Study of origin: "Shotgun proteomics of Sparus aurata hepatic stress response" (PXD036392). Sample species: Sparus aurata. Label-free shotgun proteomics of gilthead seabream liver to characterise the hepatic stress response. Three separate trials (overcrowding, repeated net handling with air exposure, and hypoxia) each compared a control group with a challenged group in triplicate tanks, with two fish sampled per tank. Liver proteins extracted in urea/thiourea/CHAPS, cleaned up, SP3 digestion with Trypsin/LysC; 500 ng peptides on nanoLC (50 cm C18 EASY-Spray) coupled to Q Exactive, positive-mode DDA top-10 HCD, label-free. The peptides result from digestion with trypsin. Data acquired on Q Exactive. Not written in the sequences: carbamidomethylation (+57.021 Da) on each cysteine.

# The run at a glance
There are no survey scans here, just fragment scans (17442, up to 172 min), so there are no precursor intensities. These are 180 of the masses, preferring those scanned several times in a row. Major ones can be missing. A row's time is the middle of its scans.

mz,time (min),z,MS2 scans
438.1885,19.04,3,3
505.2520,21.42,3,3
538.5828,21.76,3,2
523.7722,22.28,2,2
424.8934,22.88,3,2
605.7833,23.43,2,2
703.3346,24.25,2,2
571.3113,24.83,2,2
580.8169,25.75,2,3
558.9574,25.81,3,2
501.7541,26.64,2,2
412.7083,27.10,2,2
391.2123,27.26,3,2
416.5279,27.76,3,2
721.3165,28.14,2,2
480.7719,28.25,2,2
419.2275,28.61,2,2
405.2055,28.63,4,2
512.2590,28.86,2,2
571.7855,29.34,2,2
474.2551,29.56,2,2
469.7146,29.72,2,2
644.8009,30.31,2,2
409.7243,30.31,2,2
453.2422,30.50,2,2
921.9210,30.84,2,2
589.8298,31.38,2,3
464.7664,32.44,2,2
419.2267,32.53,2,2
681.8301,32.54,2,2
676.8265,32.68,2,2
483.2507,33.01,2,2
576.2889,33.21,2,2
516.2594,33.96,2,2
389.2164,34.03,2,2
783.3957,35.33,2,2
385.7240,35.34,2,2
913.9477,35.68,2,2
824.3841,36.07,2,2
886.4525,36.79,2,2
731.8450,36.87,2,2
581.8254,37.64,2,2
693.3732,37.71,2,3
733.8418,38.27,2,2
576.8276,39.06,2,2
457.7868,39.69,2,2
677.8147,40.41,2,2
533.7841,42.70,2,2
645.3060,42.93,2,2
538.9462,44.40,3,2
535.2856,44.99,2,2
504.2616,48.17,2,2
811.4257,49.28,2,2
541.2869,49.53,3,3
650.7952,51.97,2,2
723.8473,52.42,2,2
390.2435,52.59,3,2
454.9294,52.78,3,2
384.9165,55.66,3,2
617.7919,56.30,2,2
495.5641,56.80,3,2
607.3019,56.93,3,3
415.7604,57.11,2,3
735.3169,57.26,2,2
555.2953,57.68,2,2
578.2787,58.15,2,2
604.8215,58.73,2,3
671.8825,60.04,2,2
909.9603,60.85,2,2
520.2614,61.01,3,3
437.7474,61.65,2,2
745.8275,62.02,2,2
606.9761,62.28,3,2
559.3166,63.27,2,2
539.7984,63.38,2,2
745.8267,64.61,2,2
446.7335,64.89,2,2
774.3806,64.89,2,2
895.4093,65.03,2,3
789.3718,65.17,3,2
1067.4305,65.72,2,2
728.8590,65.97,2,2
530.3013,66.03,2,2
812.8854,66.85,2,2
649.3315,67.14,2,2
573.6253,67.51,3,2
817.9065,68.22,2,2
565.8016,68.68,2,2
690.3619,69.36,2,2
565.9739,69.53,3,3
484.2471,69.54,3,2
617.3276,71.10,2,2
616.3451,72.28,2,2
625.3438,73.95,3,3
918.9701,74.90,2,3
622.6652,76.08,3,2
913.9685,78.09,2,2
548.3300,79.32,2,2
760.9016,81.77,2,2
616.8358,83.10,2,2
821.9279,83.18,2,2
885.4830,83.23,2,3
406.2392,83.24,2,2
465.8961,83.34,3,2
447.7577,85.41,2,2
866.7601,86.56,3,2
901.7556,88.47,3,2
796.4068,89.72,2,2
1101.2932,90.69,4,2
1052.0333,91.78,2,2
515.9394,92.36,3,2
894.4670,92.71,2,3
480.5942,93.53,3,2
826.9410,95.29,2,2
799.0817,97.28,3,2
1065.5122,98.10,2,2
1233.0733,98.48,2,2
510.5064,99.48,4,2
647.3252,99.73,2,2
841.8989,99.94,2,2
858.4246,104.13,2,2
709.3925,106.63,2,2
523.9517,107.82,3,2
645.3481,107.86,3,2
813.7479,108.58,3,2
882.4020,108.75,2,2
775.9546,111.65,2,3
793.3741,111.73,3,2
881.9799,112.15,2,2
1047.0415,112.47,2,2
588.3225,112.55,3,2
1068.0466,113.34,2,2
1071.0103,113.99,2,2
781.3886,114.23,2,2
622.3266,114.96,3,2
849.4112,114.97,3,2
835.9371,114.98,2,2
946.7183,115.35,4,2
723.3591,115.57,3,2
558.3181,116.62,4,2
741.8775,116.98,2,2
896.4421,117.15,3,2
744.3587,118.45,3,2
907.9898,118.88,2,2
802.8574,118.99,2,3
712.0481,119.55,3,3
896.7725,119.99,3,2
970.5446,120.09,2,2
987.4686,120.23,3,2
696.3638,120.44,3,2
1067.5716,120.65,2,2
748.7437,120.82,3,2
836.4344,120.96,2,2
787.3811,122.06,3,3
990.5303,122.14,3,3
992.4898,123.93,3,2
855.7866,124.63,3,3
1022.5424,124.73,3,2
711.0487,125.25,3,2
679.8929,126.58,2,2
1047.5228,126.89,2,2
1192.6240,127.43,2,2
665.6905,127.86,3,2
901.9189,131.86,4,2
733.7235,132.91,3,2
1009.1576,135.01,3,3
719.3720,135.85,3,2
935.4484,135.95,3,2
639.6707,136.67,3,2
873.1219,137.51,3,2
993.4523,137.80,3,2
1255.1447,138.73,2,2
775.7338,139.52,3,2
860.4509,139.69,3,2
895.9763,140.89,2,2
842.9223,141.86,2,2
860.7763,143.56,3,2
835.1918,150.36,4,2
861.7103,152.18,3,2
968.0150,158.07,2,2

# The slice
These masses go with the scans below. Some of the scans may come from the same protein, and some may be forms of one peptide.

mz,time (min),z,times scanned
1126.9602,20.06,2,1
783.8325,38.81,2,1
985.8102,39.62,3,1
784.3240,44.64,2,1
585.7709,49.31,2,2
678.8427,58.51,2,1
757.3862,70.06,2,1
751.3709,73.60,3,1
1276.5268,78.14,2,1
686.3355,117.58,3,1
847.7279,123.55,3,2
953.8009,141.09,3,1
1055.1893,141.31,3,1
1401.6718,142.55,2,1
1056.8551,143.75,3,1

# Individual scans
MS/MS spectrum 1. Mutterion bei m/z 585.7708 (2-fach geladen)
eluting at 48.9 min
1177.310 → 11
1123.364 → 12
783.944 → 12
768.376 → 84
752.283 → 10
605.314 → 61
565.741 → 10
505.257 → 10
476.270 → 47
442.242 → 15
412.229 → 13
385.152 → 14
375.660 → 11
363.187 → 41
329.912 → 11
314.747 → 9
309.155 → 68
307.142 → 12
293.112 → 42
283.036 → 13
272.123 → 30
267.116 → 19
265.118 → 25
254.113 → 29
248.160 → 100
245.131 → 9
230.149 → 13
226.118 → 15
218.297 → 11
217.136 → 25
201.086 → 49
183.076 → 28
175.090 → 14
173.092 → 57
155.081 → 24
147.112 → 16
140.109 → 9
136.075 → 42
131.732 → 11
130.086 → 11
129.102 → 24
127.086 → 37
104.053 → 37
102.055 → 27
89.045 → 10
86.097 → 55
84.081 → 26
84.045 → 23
Possible identities:
1. EAAMYEIDTK: near certain, 99%
Protein: Ependymin-2-like (LOC115590600, A0A671U347)
Ion assignments:
147.112 y(1)
248.160 y(2)
363.187 y(3)
476.270 y(4)
605.314 y(5)
768.376 y(6)
201.086 b(2)
272.123 b(3)
129.102 y(1)-H2O
130.086 y(1)-NH3
230.149 y(2)-H2O
183.076 b(2)-H2O
254.113 b(3)-H2O
385.152 b(4)-H2O
102.055 a(1)
173.092 a(2)
265.118 internal-YE-CO
293.112 internal-YE
84.045 imm. E-H2O
84.081 imm. K-NH3
86.097 imm. L/I
104.053 imm. M
136.075 imm. Y

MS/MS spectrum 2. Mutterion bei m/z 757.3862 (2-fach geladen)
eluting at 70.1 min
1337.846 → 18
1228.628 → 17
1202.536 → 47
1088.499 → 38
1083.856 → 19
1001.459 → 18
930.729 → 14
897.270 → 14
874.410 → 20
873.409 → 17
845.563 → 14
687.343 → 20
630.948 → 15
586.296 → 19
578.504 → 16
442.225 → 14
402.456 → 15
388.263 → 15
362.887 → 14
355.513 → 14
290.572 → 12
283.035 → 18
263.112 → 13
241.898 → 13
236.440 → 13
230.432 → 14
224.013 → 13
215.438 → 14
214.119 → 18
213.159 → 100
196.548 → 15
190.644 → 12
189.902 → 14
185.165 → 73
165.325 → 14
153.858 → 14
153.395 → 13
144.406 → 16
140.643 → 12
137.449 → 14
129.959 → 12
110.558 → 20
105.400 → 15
Possible identities:
1. VLVNSQDATFTYR: near certain, 99%
Protein: Alpha glucosidase 2 (gaa2, A0A671TJB7)
Ion assignments:
586.296 y(4)
687.343 y(5)
873.409 y(7)
1001.459 y(8)
1088.499 y(9)
1202.536 y(10)
213.159 b(2)
185.165 a(2)

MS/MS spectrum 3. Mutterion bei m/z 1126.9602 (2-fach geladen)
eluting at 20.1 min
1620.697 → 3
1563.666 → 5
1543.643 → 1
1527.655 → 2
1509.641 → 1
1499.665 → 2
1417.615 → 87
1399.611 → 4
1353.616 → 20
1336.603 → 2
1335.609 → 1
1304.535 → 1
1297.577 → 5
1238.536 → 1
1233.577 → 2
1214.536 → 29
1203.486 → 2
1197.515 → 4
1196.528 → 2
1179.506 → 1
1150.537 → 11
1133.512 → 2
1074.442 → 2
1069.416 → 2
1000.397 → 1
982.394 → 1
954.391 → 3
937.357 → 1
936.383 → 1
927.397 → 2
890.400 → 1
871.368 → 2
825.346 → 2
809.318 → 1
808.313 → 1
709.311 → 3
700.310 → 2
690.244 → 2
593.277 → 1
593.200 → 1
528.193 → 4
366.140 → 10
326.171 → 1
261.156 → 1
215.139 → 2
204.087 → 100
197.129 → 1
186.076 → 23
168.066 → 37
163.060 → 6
Possible identities:
1. LTEM[+15.9949]GNYEN[+1038.3751]K: very likely, 90%
Protein: Ependymin-2-like (LOC115590600, A0A671U347)
Ion assignments:
261.156 y(2)
871.368 y(7)
1000.397 y(8)
215.139 b(2)
825.346 b(7)
954.391 b(8)
982.394 y(8)-H2O
197.129 b(2)-H2O
326.171 b(3)-H2O
808.313 b(7)-NH3
936.383 b(8)-H2O
937.357 b(8)-NH3
168.066 ox HexNAc-2H2O
186.076 ox HexNAc-H2O
204.087 ox HexNAc
366.140 ox HexHexNAc
528.193 ox Hex2HexNAc
709.311 Y1++
1214.536 Y0
1417.615 Y1
1563.666 Y1+Fuc
1620.697 Y2

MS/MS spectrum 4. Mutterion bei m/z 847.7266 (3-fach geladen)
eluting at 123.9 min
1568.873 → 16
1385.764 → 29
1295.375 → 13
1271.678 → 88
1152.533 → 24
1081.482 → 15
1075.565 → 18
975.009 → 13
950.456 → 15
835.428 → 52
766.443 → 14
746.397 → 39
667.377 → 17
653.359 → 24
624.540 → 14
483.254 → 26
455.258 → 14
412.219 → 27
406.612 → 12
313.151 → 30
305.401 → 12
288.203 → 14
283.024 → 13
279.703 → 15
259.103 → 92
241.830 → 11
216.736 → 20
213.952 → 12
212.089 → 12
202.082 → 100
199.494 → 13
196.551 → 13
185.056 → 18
Possible identities:
1. QAYTGNNPSQVQTAMDGFEDVIR: toss-up, 60%
Protein: Mitochondrial import receptor subunit TOM70 (TOMM70, A0A671WCC5), if the peptide is right
Ion assignments:
288.203 y(2)
835.428 y(7)
950.456 y(8)
1152.533 y(10)
Another precursor seems to contribute: NSGMPSGAVAVAILPVTLDTPMNRK/3 at m/z 847.11, with b(2) 202.082, b(3) 259.103, y(6) 746.397, y(11) 1271.678, y(14) 1568.873

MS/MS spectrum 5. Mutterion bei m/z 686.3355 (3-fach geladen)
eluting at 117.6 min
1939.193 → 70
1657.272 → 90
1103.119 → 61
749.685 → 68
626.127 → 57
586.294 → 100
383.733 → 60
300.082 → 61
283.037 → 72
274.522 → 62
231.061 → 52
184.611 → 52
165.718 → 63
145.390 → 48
Possible identities:
1. DDSVPVGQNLAIFDGPEQR: toss-up, 60%
Protein: Electron transfer flavoprotein-ubiquinone oxidoreductase (ETFDH, A0A671VQ53), if the peptide is right
Ion assignments:
586.294 y(5)
231.061 b(2)
300.082 b(3)-H2O

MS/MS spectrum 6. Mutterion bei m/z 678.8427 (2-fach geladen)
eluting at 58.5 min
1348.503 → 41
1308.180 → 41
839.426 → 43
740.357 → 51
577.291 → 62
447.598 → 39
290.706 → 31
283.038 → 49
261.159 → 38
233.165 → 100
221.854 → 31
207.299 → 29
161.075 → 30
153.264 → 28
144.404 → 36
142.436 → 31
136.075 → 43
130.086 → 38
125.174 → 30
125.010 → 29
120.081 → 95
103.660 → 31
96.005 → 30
Possible identities:
1. FLEQVYGQSASK: very likely, 90%
Protein: Solute carrier organic anion transporter family member (LOC115595510, A0A671Y4N4)
Ion assignments:
577.291 y(6)
740.357 y(7)
839.426 y(8)
261.159 b(2)
130.086 y(1)-NH3
233.165 a(2)
120.081 imm. F
136.075 imm. Y

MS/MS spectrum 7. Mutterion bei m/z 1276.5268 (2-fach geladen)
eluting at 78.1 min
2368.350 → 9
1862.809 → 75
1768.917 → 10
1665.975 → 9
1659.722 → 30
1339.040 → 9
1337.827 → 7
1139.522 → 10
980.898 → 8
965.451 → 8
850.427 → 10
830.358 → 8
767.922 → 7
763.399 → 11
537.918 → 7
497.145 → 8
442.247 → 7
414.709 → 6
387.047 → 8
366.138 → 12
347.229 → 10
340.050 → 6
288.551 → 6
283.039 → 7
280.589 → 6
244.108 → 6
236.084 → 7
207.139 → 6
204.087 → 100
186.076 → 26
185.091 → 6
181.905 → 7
Possible identities:
1. WGYN[+892.3172]SSDSTWETVK: very likely, 90%
Protein: Alpha glucosidase 2 (gaa2, A0A671TJB7)
Ion assignments:
347.229 y(3)
763.399 y(6)
850.427 y(7)
965.451 y(8)
1139.522 y(10)
244.108 b(2)
186.076 ox HexNAc-H2O
204.087 ox HexNAc
366.138 ox HexHexNAc
830.358 Y0++
1659.722 Y0
1862.809 Y1

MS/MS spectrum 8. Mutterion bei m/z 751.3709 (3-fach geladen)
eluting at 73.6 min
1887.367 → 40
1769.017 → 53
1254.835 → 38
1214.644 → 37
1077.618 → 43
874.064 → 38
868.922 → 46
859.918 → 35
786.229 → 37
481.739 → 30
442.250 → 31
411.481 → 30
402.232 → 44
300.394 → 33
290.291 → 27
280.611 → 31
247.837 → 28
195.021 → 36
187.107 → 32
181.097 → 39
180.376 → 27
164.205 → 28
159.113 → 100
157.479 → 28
Possible identities:
1. SVSEIEENGDDFKVTVTTGPK: toss-up, 60%
Protein: Fatty acid-binding protein, liver (FABP1, A0A671V0C2), if the peptide is right
Ion assignments:
402.232 y(4)
1077.618 y(10)
868.922 y(16)++
187.107 b(2)
859.918 y(16)-H2O++
159.113 a(2)

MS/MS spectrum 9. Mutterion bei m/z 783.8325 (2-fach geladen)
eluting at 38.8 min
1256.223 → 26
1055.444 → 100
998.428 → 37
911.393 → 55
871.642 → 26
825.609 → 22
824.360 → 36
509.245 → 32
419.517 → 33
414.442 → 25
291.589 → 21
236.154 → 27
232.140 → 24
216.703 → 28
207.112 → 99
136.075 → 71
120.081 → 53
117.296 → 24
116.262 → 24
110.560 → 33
Possible identities:
1. SFGGYGSSSNNGGYGR: very likely, 90%
Protein: Heterogeneous nuclear ribonucleoprotein A1b (HNRNPA1L2, A0A671X7L2)
Ion assignments:
232.140 y(2)
509.245 y(5)
824.360 y(8)
911.393 y(9)
998.428 y(10)
1055.444 y(11)
207.112 a(2)
120.081 imm. F
136.075 imm. Y

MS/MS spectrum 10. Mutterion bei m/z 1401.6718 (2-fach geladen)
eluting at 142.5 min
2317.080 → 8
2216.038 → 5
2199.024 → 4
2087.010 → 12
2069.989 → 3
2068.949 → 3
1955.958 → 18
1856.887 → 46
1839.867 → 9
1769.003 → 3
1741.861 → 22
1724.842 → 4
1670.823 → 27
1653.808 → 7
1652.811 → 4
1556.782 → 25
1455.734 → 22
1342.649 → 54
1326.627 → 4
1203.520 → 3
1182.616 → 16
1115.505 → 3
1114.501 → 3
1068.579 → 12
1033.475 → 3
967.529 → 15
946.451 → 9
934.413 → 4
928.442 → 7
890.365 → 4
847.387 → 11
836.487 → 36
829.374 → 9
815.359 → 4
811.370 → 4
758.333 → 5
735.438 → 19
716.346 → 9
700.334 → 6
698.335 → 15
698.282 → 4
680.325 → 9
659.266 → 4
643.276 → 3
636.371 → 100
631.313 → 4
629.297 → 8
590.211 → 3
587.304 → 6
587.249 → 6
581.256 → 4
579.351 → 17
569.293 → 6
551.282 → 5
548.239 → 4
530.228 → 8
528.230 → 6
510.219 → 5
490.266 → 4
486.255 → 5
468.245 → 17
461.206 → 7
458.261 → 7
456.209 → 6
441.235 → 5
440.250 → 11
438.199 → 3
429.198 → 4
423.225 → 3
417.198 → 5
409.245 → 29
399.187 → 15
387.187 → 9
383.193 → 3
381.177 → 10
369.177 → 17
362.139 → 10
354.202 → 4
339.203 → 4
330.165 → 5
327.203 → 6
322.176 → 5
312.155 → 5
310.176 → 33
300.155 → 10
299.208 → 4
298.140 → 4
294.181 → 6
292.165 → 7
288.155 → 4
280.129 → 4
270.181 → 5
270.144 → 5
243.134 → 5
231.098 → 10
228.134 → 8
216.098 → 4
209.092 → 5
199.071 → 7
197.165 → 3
Possible identities:
1. GIESVTEMVDANTICNTMTVGGIVYK: near certain, 99%
Protein: Fatty acid-binding protein, liver (FABP1, A0A671V0C2)
Ion assignments:
310.176 y(2)
409.245 y(3)
579.351 y(5)
636.371 y(6)
735.438 y(7)
836.487 y(8)
967.529 y(9)
1068.579 y(10)
1182.616 y(11)
1342.649 y(12)
1455.734 y(13)
1556.782 y(14)
1670.823 y(15)
1741.861 y(16)
1856.887 y(17)
1955.958 y(18)
2087.010 y(19)
2216.038 y(20)
2317.080 y(21)
300.155 b(3)
387.187 b(4)
486.255 b(5)
587.304 b(6)
716.346 b(7)
847.387 b(8)
946.451 b(9)
292.165 y(2)-H2O
1652.811 y(15)-H2O
1653.808 y(15)-NH3
1724.842 y(16)-NH3
1839.867 y(17)-NH3
2199.024 y(20)-NH3
369.177 b(4)-H2O
468.245 b(5)-H2O
569.293 b(6)-H2O
698.335 b(7)-H2O
829.374 b(8)-H2O
928.442 b(9)-H2O
1114.501 b(11)-H2O
458.261 a(5)
216.098 internal-NT
228.134 internal-GGI
231.098 internal-TE
243.134 internal-IE
270.144 internal-SVT-H2O
270.181 internal-GIV
288.155 internal-SVT
312.155 internal-IES-H2O
327.203 internal-VGGI
330.165 internal-IES
362.139 internal-TEM
417.198 internal-ESVT
461.206 internal-VTEM
1115.505 b(11)-H2O 13C

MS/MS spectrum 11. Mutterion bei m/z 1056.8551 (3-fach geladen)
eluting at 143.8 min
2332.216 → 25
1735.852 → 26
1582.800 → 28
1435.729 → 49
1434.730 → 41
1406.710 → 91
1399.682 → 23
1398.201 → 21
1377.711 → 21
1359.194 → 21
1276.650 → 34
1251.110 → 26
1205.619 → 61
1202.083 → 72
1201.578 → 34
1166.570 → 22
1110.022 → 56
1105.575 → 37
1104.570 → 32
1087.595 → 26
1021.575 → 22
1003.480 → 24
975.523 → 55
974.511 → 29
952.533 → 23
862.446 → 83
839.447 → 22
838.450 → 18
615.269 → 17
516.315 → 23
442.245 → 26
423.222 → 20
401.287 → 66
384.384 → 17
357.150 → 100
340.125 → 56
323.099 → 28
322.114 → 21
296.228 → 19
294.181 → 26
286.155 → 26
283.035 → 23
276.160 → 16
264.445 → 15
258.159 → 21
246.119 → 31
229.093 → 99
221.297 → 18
Possible identities:
1. NNQPTLVAIPDSSVEFGTATEISQMDIIR, carrying a sodium ion in place of a proton (+21.982 Da) at an undetermined site: very likely, 90%
Protein: Metalloendopeptidase (LOC115586110, A0A671XG76)
Ion assignments:
401.287 y(3)
516.315 y(4)
862.446 y(7)
975.523 y(8)
1104.570 y(9)
1205.619 y(10)
1276.650 y(11)
1377.711 y(12)
1434.730 y(13)
1003.480 y(18)++
1201.578 y(22)++
1251.110 y(23)++
1406.710 y(26)++
229.093 b(2)
357.150 b(3)
838.450 b(8)
1398.201 y(26)-NH3++
340.125 b(3)-NH3
1105.575 y(9) 13C
1202.083 y(22)++ 13C
1435.729 y(13) 13C

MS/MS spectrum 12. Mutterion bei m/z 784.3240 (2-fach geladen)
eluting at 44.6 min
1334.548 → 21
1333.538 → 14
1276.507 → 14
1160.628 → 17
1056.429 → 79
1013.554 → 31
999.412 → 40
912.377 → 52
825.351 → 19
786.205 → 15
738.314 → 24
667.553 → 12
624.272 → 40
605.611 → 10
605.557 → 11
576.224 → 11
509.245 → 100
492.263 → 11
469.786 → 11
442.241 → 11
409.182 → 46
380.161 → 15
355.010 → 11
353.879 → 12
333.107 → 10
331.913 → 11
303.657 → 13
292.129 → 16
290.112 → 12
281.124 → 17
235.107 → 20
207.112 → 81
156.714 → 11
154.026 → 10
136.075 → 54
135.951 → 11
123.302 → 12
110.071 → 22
Compared with scan 9, this peptide measures about 0.98 Da heavier. Recurring here: that scan's y(5). Shifted by that mass: that scan's y(8) to 825.351, y(9) to 912.377, y(10) to 999.412, y(11) to 1056.429.
Possible identities:
1. SFGGYGSSSNN[+0.9840]GGYGR: near certain, 99%
Protein: Heterogeneous nuclear ribonucleoprotein A1b (HNRNPA1L2, A0A671X7L2)
Ion assignments:
509.245 y(5)
624.272 y(6)
738.314 y(7)
825.351 y(8)
912.377 y(9)
999.412 y(10)
1056.429 y(11)
1276.507 y(13)
1333.538 y(14)
235.107 b(2)
292.129 b(3)
207.112 a(2)
136.075 imm. Y
1334.548 y(14) 13C

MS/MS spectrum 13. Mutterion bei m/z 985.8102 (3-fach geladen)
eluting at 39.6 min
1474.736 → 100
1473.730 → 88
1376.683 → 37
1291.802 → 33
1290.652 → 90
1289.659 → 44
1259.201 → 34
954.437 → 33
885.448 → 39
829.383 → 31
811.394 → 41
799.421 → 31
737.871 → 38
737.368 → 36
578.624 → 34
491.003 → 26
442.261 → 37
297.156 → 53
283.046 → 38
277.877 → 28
Possible identities:
1. FGGGGPPSTAAASQPAQPSPSSPTSHGPPPTK: toss-up, 60%
Protein: UBX domain protein 1 (ubxn1, A0A671WJR7), if the peptide is right
Ion assignments:
442.261 y(4)
1289.659 y(13)
1376.683 y(14)
1473.730 y(15)
737.368 y(15)++
885.448 y(18)++
1290.652 y(27)++
829.383 b(10)
297.156 internal-QPA
737.871 y(15)++ 13C
1474.736 y(15) 13C

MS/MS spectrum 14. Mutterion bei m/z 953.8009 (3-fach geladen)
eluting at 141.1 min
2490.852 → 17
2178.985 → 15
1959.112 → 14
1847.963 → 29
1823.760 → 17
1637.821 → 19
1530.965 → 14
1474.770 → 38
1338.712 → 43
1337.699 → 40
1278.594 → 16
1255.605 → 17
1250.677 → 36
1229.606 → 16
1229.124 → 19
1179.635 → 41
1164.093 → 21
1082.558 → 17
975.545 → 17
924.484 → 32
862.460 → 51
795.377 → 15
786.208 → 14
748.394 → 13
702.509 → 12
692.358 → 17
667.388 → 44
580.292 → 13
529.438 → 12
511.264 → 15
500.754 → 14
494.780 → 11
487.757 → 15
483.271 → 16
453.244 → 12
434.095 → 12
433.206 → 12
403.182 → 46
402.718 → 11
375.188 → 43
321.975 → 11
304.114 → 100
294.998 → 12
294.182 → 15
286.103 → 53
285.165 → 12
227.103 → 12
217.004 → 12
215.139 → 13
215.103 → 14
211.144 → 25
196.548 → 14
Possible identities:
1. STDVMYDSLPLYHSAGFIGITSTIDR: very likely, 90%
Protein: long-chain-fatty-acid--CoA ligase (LOC115587047, A0A671VXI1)
Ion assignments:
692.358 y(6)
862.460 y(8)
975.545 y(9)
1179.635 y(11)
1250.677 y(12)
1337.699 y(13)
1474.770 y(14)
1637.821 y(15)
1847.963 y(17)
924.484 y(17)++
304.114 b(3)
403.182 b(4)
286.103 b(3)-H2O
375.188 a(4)
211.144 internal-LP
215.103 internal-DV
215.139 internal-IT
511.264 internal-PLYH
1338.712 y(13) 13C

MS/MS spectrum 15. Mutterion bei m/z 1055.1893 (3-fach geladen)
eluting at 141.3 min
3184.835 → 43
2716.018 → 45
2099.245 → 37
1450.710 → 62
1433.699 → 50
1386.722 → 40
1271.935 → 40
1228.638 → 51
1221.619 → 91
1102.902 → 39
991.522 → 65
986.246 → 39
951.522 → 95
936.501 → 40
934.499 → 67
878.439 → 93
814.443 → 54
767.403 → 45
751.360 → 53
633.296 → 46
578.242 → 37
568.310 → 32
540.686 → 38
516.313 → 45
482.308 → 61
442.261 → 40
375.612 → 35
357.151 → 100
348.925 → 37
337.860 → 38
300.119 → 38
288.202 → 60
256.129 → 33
Possible identities:
1. NNQPTLVAIPDSSVEFGTATEISQM[+15.9949]DIIR via the M+1 peak: very likely, 90%
Protein: Metalloendopeptidase (LOC115586110, A0A671XG76)
Ion assignments:
288.202 y(2)
516.313 y(4)
878.439 y(7)
991.522 y(8)
1221.619 y(10)
1450.710 y(13)
357.151 b(3)
767.403 b(7)
951.522 b(9)
814.443 y(7)-CH4SO
1386.722 y(13)-CH4SO
1433.699 y(13)-NH3
934.499 b(9)-NH3
300.119 internal-PDS

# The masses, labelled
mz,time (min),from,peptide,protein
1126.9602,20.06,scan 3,LTEM[+15.9949]GNYEN[+1038.3751]K,Ependymin-2-like (A0A671U347)
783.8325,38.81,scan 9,SFGGYGSSSNNGGYGR,HNRNPA1L2
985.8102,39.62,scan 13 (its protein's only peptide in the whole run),FGGGGPPSTAAASQPAQPSPSSPTSHGPPPTK (uncertain),"ubxn1, if the peptide is right (rests on one peptide)"
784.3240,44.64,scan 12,SFGGYGSSSNN[+0.9840]GGYGR,HNRNPA1L2
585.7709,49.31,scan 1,EAAMYEIDTK,Ependymin-2-like (A0A671U347)
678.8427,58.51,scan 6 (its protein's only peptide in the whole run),FLEQVYGQSASK,Solute carrier organic anion transporter family member (A0A671Y4N4) (rests on one peptide)
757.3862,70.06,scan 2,VLVNSQDATFTYR,gaa2
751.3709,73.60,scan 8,SVSEIEENGDDFKVTVTTGPK (uncertain),"FABP1, if the peptide is right"
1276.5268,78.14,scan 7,WGYN[+892.3172]SSDSTWETVK,gaa2
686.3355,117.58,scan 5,DDSVPVGQNLAIFDGPEQR (uncertain),"ETFDH, if the peptide is right"
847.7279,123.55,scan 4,QAYTGNNPSQVQTAMDGFEDVIR (uncertain),"TOMM70, if the peptide is right"
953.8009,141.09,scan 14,STDVMYDSLPLYHSAGFIGITSTIDR,long-chain-fatty-acid--CoA ligase (A0A671VXI1)
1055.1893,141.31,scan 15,NNQPTLVAIPDSSVEFGTATEISQM[+15.9949]DIIR via the M+1 peak,Metalloendopeptidase (A0A671XG76)
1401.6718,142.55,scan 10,GIESVTEMVDANTICNTMTVGGIVYK,FABP1
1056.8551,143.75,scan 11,NNQPTLVAIPDSSVEFGTATEISQMDIIR with a sodium ion in place of a proton (+21.982 Da) (unlocalised),Metalloendopeptidase (A0A671XG76)

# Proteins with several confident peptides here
- Scans 1 and 3: 2 peptides of Ependymin-2-like (LOC115590600, A0A671U347). These scans cover residues 58-67 and 79-88 of its 213 residues.
- Scans 2 and 7: 2 peptides of Alpha glucosidase 2 (gaa2, A0A671TJB7). These scans cover residues 418-431 and 941-953 of its 976 residues.